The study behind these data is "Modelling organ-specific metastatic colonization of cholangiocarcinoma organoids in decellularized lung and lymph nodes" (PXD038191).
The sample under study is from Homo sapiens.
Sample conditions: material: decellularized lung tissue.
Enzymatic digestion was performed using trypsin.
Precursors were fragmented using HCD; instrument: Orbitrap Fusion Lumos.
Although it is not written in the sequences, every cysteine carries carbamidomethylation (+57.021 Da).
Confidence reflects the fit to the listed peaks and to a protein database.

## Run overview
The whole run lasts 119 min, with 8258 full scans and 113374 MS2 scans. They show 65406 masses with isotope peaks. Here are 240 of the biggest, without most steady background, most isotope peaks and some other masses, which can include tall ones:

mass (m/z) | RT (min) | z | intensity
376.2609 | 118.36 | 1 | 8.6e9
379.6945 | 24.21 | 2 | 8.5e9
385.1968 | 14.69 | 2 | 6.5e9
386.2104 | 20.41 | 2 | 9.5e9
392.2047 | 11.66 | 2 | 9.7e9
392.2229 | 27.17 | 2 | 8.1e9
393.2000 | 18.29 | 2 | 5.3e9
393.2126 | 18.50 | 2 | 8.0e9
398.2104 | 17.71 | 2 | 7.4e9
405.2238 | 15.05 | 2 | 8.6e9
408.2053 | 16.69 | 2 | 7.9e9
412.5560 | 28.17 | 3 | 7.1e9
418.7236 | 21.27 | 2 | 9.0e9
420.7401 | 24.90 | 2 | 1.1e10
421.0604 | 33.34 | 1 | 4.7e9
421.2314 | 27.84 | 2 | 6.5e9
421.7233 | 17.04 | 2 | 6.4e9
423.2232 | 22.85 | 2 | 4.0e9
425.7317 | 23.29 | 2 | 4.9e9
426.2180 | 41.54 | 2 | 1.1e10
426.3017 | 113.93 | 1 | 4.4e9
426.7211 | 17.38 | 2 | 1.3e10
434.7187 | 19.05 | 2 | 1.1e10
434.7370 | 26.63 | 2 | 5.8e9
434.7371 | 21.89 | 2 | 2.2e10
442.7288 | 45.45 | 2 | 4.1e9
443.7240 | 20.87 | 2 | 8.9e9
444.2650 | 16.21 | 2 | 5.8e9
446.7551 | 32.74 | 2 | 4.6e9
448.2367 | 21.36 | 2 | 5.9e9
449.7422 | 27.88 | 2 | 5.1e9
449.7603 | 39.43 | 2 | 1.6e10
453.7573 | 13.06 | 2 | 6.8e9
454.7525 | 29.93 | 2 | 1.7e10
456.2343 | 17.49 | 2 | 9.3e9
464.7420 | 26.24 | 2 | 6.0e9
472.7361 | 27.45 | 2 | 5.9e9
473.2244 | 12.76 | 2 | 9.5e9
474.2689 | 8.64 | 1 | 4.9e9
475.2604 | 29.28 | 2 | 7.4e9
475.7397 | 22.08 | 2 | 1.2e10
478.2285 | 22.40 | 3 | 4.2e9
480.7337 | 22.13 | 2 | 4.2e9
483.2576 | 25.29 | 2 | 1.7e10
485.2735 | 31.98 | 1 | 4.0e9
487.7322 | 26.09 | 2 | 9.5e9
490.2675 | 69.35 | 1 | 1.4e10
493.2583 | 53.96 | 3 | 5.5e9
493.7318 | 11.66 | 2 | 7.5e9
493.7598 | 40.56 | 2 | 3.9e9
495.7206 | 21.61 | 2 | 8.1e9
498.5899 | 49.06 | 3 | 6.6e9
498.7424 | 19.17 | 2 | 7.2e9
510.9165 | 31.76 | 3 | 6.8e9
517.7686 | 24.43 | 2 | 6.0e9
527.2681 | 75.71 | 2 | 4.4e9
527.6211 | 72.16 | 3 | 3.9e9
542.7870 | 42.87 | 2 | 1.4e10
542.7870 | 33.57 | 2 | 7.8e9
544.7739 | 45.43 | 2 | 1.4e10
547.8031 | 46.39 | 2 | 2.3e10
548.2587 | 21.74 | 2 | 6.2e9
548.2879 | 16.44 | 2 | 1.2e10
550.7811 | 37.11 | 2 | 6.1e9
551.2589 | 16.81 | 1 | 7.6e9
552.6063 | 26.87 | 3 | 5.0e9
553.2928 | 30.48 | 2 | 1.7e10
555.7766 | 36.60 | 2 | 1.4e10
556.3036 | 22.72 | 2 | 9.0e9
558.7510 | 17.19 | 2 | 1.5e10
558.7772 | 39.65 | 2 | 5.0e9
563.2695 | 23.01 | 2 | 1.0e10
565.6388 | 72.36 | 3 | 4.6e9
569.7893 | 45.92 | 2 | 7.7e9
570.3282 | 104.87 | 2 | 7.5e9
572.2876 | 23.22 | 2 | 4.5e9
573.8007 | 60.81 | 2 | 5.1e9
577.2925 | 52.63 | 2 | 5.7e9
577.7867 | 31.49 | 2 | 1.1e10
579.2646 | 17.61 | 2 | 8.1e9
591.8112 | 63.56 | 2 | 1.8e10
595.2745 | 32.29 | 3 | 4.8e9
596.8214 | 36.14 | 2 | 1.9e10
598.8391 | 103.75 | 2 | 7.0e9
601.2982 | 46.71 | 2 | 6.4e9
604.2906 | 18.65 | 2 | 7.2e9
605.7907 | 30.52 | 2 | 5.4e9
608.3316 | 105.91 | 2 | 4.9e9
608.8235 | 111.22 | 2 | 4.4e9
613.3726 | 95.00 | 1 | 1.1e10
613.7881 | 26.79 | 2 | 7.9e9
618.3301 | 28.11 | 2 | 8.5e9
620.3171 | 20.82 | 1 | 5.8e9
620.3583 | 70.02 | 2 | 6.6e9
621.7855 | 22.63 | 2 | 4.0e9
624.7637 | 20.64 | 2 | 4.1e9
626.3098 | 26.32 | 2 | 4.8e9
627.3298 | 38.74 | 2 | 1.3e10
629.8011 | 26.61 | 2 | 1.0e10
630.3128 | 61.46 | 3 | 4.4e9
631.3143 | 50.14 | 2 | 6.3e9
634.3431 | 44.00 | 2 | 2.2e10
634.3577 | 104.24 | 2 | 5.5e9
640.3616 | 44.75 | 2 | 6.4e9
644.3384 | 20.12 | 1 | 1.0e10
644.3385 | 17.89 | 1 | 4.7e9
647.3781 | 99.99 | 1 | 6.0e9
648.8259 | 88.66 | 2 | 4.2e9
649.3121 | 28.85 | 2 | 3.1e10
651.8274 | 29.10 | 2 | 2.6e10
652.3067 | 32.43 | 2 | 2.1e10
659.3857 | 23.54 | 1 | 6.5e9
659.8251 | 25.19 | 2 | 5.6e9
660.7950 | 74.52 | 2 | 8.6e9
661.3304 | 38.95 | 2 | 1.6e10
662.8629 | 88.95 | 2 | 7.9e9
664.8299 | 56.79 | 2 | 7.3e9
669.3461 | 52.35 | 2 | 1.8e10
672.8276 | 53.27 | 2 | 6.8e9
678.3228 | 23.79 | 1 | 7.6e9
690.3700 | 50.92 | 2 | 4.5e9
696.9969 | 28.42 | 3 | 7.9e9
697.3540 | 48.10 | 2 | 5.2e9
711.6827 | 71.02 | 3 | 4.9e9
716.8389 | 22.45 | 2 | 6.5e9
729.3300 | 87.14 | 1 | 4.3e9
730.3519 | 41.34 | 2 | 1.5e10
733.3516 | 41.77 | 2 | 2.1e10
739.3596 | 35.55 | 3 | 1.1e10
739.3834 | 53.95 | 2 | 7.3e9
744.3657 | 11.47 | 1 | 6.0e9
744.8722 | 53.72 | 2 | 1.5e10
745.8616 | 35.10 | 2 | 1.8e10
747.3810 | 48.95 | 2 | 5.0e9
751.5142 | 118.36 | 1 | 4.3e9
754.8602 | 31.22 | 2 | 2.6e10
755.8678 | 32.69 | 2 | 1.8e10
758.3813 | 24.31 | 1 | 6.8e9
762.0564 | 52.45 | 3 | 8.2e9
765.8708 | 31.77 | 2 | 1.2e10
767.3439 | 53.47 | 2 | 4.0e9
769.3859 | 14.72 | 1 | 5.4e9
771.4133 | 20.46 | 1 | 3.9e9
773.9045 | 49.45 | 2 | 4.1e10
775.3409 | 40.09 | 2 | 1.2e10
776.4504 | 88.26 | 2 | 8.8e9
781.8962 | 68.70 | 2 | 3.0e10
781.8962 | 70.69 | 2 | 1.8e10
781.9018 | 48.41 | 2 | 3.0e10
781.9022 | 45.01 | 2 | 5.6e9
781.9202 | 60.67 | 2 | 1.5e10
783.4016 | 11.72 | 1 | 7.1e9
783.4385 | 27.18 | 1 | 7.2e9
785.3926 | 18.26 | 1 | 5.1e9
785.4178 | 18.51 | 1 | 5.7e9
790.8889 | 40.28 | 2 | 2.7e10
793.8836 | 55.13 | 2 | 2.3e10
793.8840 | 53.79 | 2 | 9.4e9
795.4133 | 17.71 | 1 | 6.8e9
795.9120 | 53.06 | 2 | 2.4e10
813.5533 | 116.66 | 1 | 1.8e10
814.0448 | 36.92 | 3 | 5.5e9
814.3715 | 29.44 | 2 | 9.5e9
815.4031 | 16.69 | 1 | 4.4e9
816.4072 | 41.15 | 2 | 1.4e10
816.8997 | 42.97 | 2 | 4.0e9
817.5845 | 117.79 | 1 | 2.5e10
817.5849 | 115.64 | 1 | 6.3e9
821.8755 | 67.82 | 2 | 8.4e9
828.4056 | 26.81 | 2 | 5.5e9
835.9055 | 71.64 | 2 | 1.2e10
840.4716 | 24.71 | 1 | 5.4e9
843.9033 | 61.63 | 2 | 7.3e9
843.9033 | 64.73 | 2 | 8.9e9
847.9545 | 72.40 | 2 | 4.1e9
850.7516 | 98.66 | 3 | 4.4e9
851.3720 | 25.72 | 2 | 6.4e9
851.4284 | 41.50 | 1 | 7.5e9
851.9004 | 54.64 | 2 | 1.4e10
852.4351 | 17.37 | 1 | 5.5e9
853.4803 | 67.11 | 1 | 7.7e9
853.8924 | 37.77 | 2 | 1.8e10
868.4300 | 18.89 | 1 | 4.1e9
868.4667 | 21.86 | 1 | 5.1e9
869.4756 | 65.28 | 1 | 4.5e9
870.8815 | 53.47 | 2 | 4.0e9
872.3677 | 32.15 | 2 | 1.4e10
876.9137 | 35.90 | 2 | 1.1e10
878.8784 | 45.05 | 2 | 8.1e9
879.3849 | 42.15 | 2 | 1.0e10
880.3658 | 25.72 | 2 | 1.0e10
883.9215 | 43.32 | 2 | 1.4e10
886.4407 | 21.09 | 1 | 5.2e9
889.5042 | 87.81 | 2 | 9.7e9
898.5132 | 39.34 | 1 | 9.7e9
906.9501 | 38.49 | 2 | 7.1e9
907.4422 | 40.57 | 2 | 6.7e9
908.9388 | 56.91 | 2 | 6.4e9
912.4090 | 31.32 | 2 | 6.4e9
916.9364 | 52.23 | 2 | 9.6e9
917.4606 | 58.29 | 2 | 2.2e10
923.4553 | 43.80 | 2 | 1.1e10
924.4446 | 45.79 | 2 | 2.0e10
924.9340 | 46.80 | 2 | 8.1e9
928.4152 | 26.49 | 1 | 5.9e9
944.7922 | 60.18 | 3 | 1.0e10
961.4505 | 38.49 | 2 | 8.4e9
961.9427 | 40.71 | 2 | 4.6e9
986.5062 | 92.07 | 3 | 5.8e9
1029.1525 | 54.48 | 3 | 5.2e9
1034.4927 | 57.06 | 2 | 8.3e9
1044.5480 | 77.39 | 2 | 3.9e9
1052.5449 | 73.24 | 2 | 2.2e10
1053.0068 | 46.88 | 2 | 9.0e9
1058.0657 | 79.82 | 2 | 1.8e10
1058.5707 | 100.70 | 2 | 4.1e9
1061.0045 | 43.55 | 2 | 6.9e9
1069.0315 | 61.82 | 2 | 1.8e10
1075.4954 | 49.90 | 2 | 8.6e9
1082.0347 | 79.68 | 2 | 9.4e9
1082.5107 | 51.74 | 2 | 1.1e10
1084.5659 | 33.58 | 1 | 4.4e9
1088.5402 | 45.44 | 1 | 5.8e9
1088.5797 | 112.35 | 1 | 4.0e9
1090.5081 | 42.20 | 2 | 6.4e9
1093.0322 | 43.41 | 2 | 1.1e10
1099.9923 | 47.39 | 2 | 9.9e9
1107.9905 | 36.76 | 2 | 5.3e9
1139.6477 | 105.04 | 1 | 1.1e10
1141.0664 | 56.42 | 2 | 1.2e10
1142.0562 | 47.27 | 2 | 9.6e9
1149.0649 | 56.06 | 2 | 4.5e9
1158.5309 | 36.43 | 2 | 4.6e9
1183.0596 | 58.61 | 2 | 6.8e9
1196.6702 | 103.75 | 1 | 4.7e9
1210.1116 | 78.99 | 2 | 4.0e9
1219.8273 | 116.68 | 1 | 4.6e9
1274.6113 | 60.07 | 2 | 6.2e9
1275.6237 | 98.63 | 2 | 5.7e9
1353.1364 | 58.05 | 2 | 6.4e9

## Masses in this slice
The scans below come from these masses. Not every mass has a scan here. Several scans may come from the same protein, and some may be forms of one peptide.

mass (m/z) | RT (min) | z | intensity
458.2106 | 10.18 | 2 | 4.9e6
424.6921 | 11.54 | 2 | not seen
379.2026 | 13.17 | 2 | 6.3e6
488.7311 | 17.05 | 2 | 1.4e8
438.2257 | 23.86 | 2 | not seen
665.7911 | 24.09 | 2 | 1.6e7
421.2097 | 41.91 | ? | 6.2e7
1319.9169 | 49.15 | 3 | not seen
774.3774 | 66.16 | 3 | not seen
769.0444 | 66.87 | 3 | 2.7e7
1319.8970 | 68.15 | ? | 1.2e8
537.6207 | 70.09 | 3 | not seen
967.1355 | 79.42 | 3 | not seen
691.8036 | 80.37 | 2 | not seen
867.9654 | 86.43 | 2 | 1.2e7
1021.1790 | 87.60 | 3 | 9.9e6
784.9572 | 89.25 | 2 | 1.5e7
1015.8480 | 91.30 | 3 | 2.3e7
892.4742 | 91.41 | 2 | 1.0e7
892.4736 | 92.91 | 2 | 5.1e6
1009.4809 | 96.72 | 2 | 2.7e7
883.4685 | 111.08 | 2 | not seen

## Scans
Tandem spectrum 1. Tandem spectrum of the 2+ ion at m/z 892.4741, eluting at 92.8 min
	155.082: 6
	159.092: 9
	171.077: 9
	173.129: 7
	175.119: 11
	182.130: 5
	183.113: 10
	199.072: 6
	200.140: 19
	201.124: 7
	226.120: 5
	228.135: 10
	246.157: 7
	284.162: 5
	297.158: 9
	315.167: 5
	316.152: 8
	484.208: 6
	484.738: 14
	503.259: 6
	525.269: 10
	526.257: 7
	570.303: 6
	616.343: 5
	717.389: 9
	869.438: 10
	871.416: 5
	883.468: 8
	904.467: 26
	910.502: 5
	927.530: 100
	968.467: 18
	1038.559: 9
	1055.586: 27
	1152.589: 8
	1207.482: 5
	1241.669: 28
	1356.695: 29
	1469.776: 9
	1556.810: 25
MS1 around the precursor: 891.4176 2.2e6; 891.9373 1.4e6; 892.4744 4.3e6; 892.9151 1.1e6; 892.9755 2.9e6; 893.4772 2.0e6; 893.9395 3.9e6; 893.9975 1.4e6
Best candidate: QVSLN(+0.98)WQPLTLQEAR (prob. 0.99)
Protein: Latent-transforming growth factor beta-binding protein 4 (LTBP4, Q8N2S1)
Ions assigned:
159.092 → Imm-W
173.129 → internal SL-CO
175.119 → y1
183.113 → internal SL-H2O
200.140 → a2
201.124 → internal SL
226.120 → internal QP
228.135 → b2
246.157 → y2
297.158 → b3-H2O
315.167 → b3
316.152 → internal SLN(+0.98)
503.259 → y4
525.269 → b5-H2O
526.257 → b5-NH3
616.343 → y5
717.389 → y6
883.468 → prec-H2O(2+)
910.502 → y8-NH3
927.530 → y8
1038.559 → y9-NH3
1055.586 → y9
1241.669 → y10
1356.695 → y11
1469.776 → y12
1556.810 → y13

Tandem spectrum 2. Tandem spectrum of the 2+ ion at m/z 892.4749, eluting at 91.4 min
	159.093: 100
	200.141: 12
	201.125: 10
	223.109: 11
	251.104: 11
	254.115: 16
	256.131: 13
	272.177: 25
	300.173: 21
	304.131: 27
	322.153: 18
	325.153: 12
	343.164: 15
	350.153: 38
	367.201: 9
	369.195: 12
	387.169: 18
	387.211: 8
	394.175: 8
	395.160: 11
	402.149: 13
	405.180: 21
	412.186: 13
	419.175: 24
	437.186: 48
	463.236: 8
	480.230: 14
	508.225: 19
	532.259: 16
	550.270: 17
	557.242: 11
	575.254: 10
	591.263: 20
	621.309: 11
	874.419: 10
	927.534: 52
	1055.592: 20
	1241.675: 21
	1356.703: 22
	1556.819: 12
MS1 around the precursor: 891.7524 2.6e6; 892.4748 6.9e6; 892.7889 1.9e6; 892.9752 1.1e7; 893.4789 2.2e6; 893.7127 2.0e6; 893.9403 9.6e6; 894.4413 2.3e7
The same precursor as scan 1. The peaks in common include scan 1's y8, y9, y10, y11 and y13.
Best candidate: QVSLN(+0.98)WQPLTLQEAR (prob. 0.80)
Protein: Latent-transforming growth factor beta-binding protein 4 (LTBP4, Q8N2S1), if the peptide is right
Ions assigned:
159.093 → Imm-W
200.141 → a2
927.534 → y8
1055.592 → y9
1241.675 → y10
1356.703 → y11
1556.819 → y13

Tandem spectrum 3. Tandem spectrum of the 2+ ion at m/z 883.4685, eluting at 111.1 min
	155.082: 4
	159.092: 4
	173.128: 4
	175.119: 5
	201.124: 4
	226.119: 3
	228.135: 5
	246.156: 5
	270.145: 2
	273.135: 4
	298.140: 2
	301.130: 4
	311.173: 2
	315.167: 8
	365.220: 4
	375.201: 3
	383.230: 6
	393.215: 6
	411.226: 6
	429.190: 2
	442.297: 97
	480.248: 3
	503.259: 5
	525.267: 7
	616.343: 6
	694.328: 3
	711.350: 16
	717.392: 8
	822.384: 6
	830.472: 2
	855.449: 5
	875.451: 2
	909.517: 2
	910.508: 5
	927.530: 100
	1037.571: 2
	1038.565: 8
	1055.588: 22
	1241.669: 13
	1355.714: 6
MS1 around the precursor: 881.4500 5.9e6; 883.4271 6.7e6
Against scan 1, this peptide measures about 18.01 Da lighter. Recurring here: scan 1's y1, y2, y4, y5, y6, y8, y9 and y10.
Best candidate: (-17.03)-QVSLNWQPLTLQEAR (prob. 0.99)
Protein: Latent-transforming growth factor beta-binding protein 4 (LTBP4, Q8N2S1)
Ions assigned:
159.092 → Imm-W
173.128 → internal SL-CO
175.119 → y1
201.124 → internal SL
226.119 → internal QP
228.135 → internal LN
246.156 → y2
270.145 → a3
273.135 → internal NW-CO
298.140 → b3
301.130 → internal NW
315.167 → internal SLN
375.201 → y3
383.230 → a4
393.215 → b4-H2O
411.226 → b4
429.190 → internal NWQ
503.259 → y4
525.267 → b5
616.343 → y5
694.328 → b6-NH3
711.350 → b6
717.392 → y6
822.384 → b7-NH3
830.472 → y7
909.517 → y8-H2O
910.508 → y8-NH3
927.530 → y8
1037.571 → y9-H2O
1038.565 → y9-NH3
1055.588 → y9
1241.669 → y10
1355.714 → y11

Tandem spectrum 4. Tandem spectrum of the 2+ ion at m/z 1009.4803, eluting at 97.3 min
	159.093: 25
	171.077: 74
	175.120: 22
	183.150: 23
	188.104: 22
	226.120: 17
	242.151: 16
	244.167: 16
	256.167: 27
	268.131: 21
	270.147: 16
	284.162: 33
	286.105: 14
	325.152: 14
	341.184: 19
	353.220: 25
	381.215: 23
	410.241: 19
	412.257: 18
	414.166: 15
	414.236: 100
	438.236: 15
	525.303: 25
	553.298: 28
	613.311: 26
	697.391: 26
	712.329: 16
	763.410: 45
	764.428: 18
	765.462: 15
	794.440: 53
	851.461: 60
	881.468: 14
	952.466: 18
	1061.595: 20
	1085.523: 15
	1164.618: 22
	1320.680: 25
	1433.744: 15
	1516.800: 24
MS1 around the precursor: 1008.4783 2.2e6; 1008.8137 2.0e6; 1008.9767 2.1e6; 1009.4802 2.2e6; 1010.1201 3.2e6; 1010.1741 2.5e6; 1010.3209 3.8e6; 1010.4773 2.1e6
Best candidate: none found

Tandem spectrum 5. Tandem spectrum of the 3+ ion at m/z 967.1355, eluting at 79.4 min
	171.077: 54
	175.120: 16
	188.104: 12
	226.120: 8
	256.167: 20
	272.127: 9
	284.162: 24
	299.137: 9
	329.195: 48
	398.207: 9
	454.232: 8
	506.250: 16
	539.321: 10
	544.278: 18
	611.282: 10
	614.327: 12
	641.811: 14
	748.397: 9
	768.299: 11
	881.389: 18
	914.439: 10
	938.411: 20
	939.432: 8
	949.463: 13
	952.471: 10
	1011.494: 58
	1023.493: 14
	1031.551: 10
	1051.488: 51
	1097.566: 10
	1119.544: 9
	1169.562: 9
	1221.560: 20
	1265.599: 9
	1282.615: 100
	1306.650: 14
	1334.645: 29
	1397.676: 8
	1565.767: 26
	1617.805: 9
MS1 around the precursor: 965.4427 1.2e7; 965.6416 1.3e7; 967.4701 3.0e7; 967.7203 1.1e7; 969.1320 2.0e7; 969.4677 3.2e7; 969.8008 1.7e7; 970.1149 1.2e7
Best candidate: GNSGEHGEIGLP(+15.99)GLP(+15.99)GLP(+15.99)GTPGNEGLDGPR (prob. 0.40)
Protein: Collagen alpha-3(IV) chain (COL4A3, Q01955), if the peptide is right
Ions assigned:
171.077 → internal P(+15.99)G
175.120 → y1
272.127 → internal P(+15.99)GT
284.162 → internal GLP(+15.99)
329.195 → y3
454.232 → internal P(+15.99)GLP(+15.99)G
506.250 → y10(2+)
611.282 → b13(2+)
614.327 → y6
641.811 → y13(2+)
768.299 → b8
881.389 → b9
914.439 → y9
938.411 → b10
1011.494 → y10
1023.493 → a11
1051.488 → b11
1169.562 → y12
1221.560 → b13
1265.599 → y13-NH3
1282.615 → y13
1306.650 → a14
1334.645 → b14
1565.767 → y16
1617.805 → b17

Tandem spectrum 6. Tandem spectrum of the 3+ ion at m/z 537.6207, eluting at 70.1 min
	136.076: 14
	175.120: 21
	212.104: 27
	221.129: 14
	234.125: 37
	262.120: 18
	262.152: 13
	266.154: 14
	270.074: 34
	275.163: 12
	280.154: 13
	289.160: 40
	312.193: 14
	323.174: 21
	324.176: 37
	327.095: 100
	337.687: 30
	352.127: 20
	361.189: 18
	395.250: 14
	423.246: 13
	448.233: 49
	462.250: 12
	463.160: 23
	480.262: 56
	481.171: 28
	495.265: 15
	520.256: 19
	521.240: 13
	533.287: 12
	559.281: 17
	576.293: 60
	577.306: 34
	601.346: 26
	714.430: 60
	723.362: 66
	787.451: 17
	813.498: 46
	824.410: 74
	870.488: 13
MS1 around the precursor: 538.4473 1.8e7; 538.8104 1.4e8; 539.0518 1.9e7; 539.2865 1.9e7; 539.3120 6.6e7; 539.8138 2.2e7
Best candidate: QHTPLPLGSADYRR (prob. 0.85)
Protein: Isoform 2 of Ubiquitin carboxyl-terminal hydrolase 6 (USP6, P35125-2)
Ions assigned:
136.076 → Imm-Y
175.120 → y1
280.154 → b5-H2O(2+)
289.160 → b5(2+)
312.193 → internal TPL
337.687 → b6(2+)
577.306 → b5
787.451 → b7
824.410 → y7

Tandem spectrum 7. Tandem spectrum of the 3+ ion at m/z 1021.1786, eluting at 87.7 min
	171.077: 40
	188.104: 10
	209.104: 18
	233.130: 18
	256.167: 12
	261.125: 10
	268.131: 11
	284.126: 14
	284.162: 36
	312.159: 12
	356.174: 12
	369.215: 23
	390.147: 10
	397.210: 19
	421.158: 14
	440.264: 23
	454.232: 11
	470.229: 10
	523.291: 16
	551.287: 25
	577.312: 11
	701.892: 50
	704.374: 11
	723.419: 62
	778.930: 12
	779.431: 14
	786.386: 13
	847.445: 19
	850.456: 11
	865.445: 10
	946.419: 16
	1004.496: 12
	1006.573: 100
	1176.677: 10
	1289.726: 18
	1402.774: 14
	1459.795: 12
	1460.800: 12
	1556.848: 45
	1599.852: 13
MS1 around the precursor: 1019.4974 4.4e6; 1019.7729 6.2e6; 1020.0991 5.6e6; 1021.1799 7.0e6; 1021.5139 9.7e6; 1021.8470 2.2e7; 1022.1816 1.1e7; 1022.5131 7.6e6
Best candidate: GEP(+15.99)GLLCTQCPYIPGP(+15.99)P(+15.99)GLP(+15.99)GLP(+15.99)GLHGVK (prob. 0.30); alternatively GEPGLLCTQCP(+15.99)YIPGP(+15.99)P(+15.99)GLP(+15.99)GLP(+15.99)GLHGVK (prob. 0.10)
Protein: Collagen alpha-3(IV) chain (COL4A3, Q01955), if the peptide is right
Ions assigned (best match):
171.077 → internal P(+15.99)G
233.130 → internal PY-CO
261.125 → internal PY
268.131 → internal PGP(+15.99)
284.126 → internal GP(+15.99)P(+15.99)
284.162 → internal P(+15.99)GL
390.147 → internal CTQ
397.210 → internal P(+15.99)P(+15.99)GL
421.158 → internal CPY
440.264 → y4
454.232 → internal P(+15.99)GLP(+15.99)G
470.229 → b5
551.287 → internal PGP(+15.99)P(+15.99)GL
577.312 → internal P(+15.99)GLHGV
701.892 → y14(2+)
723.419 → y7
778.930 → y16(2+)
779.431 → y16(2+) isotope
1006.573 → y10
1176.677 → y12
1289.726 → y13
1402.774 → y14
1459.795 → y15
1460.800 → y15 isotope
1556.848 → y16

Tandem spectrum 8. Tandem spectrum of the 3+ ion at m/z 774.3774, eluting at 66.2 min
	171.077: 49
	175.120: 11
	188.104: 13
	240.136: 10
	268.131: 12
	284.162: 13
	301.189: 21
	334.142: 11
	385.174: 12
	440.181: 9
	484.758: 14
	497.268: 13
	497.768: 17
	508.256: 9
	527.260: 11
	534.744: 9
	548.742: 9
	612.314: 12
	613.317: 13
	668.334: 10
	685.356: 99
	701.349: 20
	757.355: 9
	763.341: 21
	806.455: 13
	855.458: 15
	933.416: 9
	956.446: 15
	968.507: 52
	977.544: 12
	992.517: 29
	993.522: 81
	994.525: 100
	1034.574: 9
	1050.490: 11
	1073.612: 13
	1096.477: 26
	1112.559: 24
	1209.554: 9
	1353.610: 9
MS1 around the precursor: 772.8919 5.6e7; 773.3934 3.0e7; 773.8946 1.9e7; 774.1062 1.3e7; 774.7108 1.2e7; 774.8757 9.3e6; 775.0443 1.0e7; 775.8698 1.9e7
Best candidate: GP(+15.99)P(+15.99)GDHGLP(+15.99)GYLGSP(+15.99)GIP(+15.99)GVDGPK (prob. 0.40)
Protein: Collagen alpha-3(IV) chain (COL4A3, Q01955), if the peptide is right
Ions assigned:
171.077 → b2
284.162 → y3-NH3
301.189 → y3
334.142 → internal P(+15.99)GY
385.174 → internal P(+15.99)GVD
484.758 → y10(2+)
497.268 → y5-H2O
548.742 → b11(2+)
668.334 → y7-NH3
685.356 → y7
763.341 → b8
855.458 → y9
933.416 → b10
968.507 → y10
1096.477 → b11
1112.559 → y12
1209.554 → b12
1353.610 → b14

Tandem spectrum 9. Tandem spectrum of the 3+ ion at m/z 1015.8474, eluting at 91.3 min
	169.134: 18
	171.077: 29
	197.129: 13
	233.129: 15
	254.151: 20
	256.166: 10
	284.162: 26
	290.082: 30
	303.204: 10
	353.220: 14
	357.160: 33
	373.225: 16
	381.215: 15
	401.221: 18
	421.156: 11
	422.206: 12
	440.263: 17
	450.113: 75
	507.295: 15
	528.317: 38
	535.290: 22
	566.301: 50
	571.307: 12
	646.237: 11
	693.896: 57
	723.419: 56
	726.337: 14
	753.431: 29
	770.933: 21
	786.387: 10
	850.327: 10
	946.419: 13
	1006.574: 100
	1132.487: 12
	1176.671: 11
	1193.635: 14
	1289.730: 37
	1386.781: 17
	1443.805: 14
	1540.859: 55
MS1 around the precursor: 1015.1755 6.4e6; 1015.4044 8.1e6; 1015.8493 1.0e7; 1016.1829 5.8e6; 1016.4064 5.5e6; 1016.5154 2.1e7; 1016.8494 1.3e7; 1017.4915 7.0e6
Best candidate: GEP(+15.99)GLLCTQCPYIPGPP(+15.99)GLP(+15.99)GLP(+15.99)GLHGVK (prob. 0.35)
Protein: Collagen alpha-3(IV) chain (COL4A3, Q01955), if the peptide is right
Ions assigned:
171.077 → internal P(+15.99)G
284.162 → internal P(+15.99)GL
303.204 → y3
381.215 → internal PP(+15.99)GL
421.156 → internal CPY
422.206 → internal PGPP(+15.99)G
440.263 → y4
535.290 → internal PGPP(+15.99)GL
693.896 → y14(2+)
723.419 → y7
770.933 → y16(2+)
1006.574 → y10
1132.487 → b10
1176.671 → y12
1289.730 → y13
1386.781 → y14
1443.805 → y15
1540.859 → y16

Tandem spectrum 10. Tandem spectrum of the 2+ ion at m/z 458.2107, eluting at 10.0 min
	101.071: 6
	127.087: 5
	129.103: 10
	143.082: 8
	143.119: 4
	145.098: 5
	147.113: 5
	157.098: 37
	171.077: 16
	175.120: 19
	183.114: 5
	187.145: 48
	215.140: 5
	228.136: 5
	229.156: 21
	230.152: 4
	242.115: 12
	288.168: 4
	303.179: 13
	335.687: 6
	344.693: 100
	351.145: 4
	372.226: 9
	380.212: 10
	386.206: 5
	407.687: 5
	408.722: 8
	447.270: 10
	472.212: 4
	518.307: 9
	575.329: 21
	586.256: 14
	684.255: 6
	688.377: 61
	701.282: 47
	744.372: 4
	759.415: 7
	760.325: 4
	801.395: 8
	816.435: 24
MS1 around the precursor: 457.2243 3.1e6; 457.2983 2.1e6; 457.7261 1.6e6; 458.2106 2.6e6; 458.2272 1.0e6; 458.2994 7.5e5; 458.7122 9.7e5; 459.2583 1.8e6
Best candidate: TLN(+0.98)NCHR (prob. 0.98)
Protein: Eosinophil cationic protein (RNASE3, P12724)
Ions assigned:
175.120 → y1
187.145 → a2
215.140 → b2
351.145 → y5(2+)
407.687 → y6(2+)
472.212 → y3
586.256 → y4
684.255 → y5-NH3
701.282 → y5

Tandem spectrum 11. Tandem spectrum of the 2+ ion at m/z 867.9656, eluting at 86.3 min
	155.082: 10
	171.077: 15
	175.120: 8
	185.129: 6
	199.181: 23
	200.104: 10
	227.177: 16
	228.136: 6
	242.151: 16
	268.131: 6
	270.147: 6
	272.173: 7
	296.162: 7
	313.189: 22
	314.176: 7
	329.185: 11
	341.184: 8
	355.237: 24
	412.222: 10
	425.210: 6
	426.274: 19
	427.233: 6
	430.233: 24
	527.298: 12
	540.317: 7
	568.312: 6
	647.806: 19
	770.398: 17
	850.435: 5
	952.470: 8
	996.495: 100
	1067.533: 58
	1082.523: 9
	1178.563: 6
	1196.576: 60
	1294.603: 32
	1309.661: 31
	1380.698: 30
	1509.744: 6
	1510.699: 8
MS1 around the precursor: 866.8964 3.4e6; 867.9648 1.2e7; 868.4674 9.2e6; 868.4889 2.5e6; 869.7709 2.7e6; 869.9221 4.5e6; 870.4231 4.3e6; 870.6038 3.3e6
Best candidate: LLQALEAPEGWGPTPR (prob. 0.99)
Protein: Tumor necrosis factor receptor superfamily member 6B (TNFRSF6B, O95407)
Ions assigned:
155.082 → internal GP
175.120 → y1
185.129 → internal AL
199.181 → a2
200.104 → internal QA
227.177 → b2
242.151 → internal LQ
272.173 → y2
296.162 → internal PTP
313.189 → internal LQA
355.237 → b3
426.274 → b4
527.298 → y5
770.398 → y7
996.495 → y9
1067.533 → y10
1178.563 → y11-H2O
1196.576 → y11
1309.661 → y12
1380.698 → y13

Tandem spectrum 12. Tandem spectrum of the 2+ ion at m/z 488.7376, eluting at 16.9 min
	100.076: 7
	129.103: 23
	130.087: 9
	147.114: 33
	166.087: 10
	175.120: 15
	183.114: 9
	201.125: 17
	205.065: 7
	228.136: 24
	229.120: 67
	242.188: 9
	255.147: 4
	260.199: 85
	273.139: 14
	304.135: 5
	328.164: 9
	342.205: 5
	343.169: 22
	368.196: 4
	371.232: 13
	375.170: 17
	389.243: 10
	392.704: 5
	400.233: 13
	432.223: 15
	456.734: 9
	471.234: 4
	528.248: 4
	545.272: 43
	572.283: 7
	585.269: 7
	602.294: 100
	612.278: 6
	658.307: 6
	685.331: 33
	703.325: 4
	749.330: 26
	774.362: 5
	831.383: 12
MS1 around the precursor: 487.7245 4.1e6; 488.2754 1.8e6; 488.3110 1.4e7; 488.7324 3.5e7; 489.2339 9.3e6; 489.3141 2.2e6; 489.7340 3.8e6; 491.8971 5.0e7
Best candidate: KGAM(+15.99)GDAGPR selected as M+1 (prob. 0.60)
Protein: Collagen alpha-3(IV) chain (COL4A3, Q01955), if the peptide is right
Ions assigned:
175.120 → y1
255.147 → y2-NH3
400.233 → y4
572.283 → y6

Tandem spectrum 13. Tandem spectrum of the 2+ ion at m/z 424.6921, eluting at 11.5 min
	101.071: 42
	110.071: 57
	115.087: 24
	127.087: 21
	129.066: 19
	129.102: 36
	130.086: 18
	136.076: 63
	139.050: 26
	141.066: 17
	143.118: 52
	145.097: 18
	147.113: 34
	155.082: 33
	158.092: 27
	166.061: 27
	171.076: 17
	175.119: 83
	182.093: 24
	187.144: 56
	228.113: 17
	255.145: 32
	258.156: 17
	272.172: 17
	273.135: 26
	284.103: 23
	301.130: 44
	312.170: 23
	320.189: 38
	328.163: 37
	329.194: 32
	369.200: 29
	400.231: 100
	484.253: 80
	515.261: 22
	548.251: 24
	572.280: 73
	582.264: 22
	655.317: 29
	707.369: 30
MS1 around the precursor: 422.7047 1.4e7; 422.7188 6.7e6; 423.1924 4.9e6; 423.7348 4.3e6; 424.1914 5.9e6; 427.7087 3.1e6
Best candidate: GAM(+15.99)GDAGPR selected as M+1 (prob. 0.99)
Protein: Collagen alpha-3(IV) chain (COL4A3, Q01955)
Ions assigned:
101.071 → a2
129.066 → b2
158.092 → y1-NH3
175.119 → y1
255.145 → y2-NH3
272.172 → y2
312.170 → y3-NH3
329.194 → y3
400.231 → y4
515.261 → y5
572.280 → y6
655.317 → y7-CH4SO

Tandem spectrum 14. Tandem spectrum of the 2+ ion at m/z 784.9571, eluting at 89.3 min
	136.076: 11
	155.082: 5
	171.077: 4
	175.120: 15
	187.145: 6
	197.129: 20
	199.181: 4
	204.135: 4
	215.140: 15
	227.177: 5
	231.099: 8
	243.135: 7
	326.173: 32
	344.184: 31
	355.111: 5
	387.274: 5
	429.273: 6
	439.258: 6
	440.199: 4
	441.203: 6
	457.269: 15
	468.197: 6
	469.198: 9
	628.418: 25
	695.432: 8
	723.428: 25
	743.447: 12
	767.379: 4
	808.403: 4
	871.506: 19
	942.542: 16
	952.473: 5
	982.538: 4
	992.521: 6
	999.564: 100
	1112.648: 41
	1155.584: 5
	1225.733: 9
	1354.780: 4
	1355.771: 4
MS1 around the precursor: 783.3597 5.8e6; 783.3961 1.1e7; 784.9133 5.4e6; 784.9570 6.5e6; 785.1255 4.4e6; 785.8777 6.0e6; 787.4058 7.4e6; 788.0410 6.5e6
Best candidate: LTELLGAQDGALLVR (prob. 0.99)
Protein: Tumor necrosis factor receptor superfamily member 6B (TNFRSF6B, O95407)
Ions assigned:
175.120 → y1
187.145 → a2
197.129 → b2-H2O
199.181 → internal LL-CO
215.140 → b2
227.177 → internal LL
231.099 → internal TE
243.135 → internal EL
326.173 → b3-H2O
344.184 → b3
387.274 → y3
429.273 → a4
439.258 → b4-H2O
457.269 → b4
628.418 → y6
743.447 → y7
871.506 → y8
942.542 → y9
982.538 → y10-NH3
999.564 → y10
1112.648 → y11
1225.733 → y12
1354.780 → y13

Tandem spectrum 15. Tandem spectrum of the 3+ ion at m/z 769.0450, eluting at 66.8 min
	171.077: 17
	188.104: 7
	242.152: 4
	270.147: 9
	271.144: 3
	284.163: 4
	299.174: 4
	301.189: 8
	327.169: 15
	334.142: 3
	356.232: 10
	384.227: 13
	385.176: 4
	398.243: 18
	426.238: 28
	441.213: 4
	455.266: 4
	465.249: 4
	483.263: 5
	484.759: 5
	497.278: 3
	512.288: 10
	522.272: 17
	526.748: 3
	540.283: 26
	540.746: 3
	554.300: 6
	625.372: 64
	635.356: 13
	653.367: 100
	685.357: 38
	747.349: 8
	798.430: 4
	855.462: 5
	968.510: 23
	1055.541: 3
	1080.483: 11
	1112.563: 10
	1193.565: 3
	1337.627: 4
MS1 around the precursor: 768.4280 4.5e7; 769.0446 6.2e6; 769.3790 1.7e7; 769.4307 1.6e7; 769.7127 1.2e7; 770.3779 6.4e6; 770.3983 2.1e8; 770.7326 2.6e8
Best candidate: GP(+15.99)PGDHGLP(+15.99)GYLGSP(+15.99)GIP(+15.99)GVDGPK (prob. 0.25); alternatively GPP(+15.99)GDHGLP(+15.99)GYLGSP(+15.99)GIP(+15.99)GVDGPK (prob. 0.10)
Protein: Collagen alpha-3(IV) chain (COL4A3, Q01955), if the peptide is right
Ions assigned (best match):
171.077 → b2
270.147 → internal P(+15.99)GV
284.163 → y3-NH3
301.189 → y3
334.142 → internal P(+15.99)GY
385.176 → internal P(+15.99)GVD
484.759 → y10(2+)
497.278 → y5-H2O
540.746 → b11(2+)
554.300 → y6-H2O
685.357 → y7
747.349 → b8
798.430 → y8
855.462 → y9
968.510 → y10
1055.541 → y11
1080.483 → b11
1112.563 → y12
1193.565 → b12
1337.627 → b14

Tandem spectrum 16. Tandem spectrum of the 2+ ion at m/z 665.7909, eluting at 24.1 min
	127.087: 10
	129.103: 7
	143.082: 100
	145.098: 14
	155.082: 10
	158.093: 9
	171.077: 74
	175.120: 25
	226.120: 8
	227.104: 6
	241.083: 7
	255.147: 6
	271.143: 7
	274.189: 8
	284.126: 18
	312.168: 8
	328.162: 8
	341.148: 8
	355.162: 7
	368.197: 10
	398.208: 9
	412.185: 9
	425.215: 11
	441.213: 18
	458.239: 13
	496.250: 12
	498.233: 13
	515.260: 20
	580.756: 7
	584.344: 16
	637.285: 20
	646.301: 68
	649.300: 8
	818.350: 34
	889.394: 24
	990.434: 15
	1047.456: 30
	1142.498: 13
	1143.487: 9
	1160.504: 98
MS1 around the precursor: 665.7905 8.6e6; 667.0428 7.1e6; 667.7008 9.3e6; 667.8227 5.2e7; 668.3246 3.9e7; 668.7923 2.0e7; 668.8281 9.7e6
Best candidate: GP(+15.99)P(+15.99)GTAGDMGP(+15.99)P(+15.99)GR (prob. 0.75)
Protein: Collagen alpha-3(IV) chain (COL4A3, Q01955), if the peptide is right
Ions assigned:
143.082 → a2
158.093 → y1-NH3
171.077 → b2
175.120 → y1
227.104 → internal P(+15.99)P(+15.99)
284.126 → b3
328.162 → y3-NH3
341.148 → b4
441.213 → y4-NH3
458.239 → y4
498.233 → y5-NH3
515.260 → y5
580.756 → y12(2+)
637.285 → y13(2+)
646.301 → y6
818.350 → y8
889.394 → y9
990.434 → y10
1047.456 → y11
1142.498 → y12-H2O
1143.487 → y12-NH3
1160.504 → y12

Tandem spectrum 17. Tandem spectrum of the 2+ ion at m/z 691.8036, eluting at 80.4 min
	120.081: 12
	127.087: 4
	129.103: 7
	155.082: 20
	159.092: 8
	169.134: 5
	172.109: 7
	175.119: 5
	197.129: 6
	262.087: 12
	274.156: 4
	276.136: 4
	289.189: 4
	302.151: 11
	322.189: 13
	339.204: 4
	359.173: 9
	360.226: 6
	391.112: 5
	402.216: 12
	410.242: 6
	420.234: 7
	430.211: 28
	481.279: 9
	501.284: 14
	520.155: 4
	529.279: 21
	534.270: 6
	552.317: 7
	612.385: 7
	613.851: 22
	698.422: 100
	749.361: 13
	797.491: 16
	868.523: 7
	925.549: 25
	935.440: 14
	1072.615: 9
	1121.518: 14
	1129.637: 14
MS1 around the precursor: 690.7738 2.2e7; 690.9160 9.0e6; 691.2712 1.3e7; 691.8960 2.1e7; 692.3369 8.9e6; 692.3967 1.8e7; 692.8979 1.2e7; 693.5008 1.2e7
Best candidate: TCWWSQPDFR (prob. 0.99)
Protein: Protein Wnt-3a (WNT3A, P56704)
Ions assigned:
120.081 → Imm-F
159.092 → Imm-W
175.119 → y1
262.087 → b2
322.189 → y2
534.270 → y4
749.361 → y6
935.440 → y7
1121.518 → y8

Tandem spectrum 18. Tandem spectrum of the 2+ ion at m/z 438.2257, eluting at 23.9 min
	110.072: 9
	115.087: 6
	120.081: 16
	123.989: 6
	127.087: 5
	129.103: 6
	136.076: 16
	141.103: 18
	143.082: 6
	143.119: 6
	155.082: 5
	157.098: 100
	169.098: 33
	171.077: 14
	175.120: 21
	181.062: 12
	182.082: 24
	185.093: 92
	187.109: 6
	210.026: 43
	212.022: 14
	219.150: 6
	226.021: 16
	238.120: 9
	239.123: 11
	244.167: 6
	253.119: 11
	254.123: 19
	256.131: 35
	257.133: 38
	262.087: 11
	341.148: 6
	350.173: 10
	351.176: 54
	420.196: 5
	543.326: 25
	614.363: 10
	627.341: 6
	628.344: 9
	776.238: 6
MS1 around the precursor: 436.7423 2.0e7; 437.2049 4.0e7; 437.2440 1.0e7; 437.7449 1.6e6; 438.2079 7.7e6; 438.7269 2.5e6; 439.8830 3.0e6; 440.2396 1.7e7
Best candidate: NM(+15.99)APITGR (prob. 0.45)
Protein: Collagen alpha-3(IV) chain (COL4A3, Q01955), if the peptide is right
Ions assigned:
175.120 → y1
262.087 → b2
543.326 → y5
614.363 → y6

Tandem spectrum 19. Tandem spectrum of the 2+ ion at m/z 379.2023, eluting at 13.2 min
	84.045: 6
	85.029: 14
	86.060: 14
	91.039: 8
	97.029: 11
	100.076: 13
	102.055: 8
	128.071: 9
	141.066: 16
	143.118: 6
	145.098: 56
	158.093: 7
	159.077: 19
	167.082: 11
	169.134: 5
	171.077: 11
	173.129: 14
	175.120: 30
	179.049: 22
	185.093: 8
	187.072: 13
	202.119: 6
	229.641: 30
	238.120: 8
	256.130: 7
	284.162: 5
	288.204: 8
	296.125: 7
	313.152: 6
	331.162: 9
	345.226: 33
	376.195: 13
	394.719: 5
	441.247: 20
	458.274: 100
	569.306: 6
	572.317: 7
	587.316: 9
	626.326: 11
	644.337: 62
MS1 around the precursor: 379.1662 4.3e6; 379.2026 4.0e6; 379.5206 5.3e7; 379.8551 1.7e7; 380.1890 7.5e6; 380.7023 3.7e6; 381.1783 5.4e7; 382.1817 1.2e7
Best candidate: QGPVGSGR (prob. 0.90)
Protein: Latent-transforming growth factor beta-binding protein 4 (LTBP4, Q8N2S1)
Ions assigned:
84.045 → Imm-Q-NH3
158.093 → a2
175.120 → y1
376.195 → y4
572.317 → y6

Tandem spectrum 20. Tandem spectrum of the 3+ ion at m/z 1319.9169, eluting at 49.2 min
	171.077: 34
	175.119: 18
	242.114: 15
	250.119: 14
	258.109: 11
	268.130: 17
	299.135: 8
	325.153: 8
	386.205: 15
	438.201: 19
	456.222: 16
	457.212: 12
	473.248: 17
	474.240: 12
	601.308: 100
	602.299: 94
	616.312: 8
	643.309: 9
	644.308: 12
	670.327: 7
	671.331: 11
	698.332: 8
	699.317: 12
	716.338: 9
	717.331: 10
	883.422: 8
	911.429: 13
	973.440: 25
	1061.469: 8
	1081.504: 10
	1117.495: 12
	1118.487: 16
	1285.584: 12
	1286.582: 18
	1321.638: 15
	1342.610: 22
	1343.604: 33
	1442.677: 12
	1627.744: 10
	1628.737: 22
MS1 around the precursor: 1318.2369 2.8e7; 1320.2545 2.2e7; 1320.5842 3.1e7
Best candidate: not identified

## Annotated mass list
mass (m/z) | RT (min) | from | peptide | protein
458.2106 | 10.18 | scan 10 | TLN(+0.98)NCHR | RNASE3
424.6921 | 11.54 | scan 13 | GAM(+15.99)GDAGPR selected as M+1 | COL4A3
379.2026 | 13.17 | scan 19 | QGPVGSGR | LTBP4
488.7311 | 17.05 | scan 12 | KGAM(+15.99)GDAGPR selected as M+1 (uncertain) | COL4A3, if the peptide is right
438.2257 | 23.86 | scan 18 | NM(+15.99)APITGR (only a guess) | COL4A3, if the peptide is right
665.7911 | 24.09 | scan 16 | GP(+15.99)P(+15.99)GTAGDMGP(+15.99)P(+15.99)GR (uncertain) | COL4A3, if the peptide is right
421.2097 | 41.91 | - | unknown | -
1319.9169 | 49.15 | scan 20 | unknown | -
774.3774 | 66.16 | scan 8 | GP(+15.99)P(+15.99)GDHGLP(+15.99)GYLGSP(+15.99)GIP(+15.99)GVDGPK (only a guess) | COL4A3, if the peptide is right
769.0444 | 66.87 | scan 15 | GP(+15.99)PGDHGLP(+15.99)GYLGSP(+15.99)GIP(+15.99)GVDGPK (only a guess) | COL4A3, if the peptide is right
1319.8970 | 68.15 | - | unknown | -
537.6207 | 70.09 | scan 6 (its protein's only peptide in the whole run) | QHTPLPLGSADYRR | USP6 (rests on one peptide)
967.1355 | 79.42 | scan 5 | GNSGEHGEIGLP(+15.99)GLP(+15.99)GLP(+15.99)GTPGNEGLDGPR (only a guess) | COL4A3, if the peptide is right
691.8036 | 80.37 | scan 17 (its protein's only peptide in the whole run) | TCWWSQPDFR | WNT3A (rests on one peptide)
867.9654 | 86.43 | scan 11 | LLQALEAPEGWGPTPR | TNFRSF6B
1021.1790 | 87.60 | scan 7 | GEP(+15.99)GLLCTQCPYIPGP(+15.99)P(+15.99)GLP(+15.99)GLP(+15.99)GLHGVK (only a guess) | COL4A3, if the peptide is right
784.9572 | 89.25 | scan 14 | LTELLGAQDGALLVR | TNFRSF6B
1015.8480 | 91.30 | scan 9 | GEP(+15.99)GLLCTQCPYIPGPP(+15.99)GLP(+15.99)GLP(+15.99)GLHGVK (only a guess) | COL4A3, if the peptide is right
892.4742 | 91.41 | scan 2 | QVSLN(+0.98)WQPLTLQEAR (uncertain) | LTBP4, if the peptide is right
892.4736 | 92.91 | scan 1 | QVSLN(+0.98)WQPLTLQEAR | LTBP4
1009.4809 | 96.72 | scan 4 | unknown | -
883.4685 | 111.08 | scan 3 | (-17.03)-QVSLNWQPLTLQEAR | LTBP4

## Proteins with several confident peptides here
- Scans 1, 3 and 19: 2 peptides of Latent-transforming growth factor beta-binding protein 4 (LTBP4, Q8N2S1). These scans cover residues 105-119 and 1173-1180 of its 1624 residues. Scan 2 may belong here too.
- Scans 11 and 14: 2 peptides of Tumor necrosis factor receptor superfamily member 6B (TNFRSF6B, O95407). These scans cover residues 232-247 and 261-275 of its 300 residues.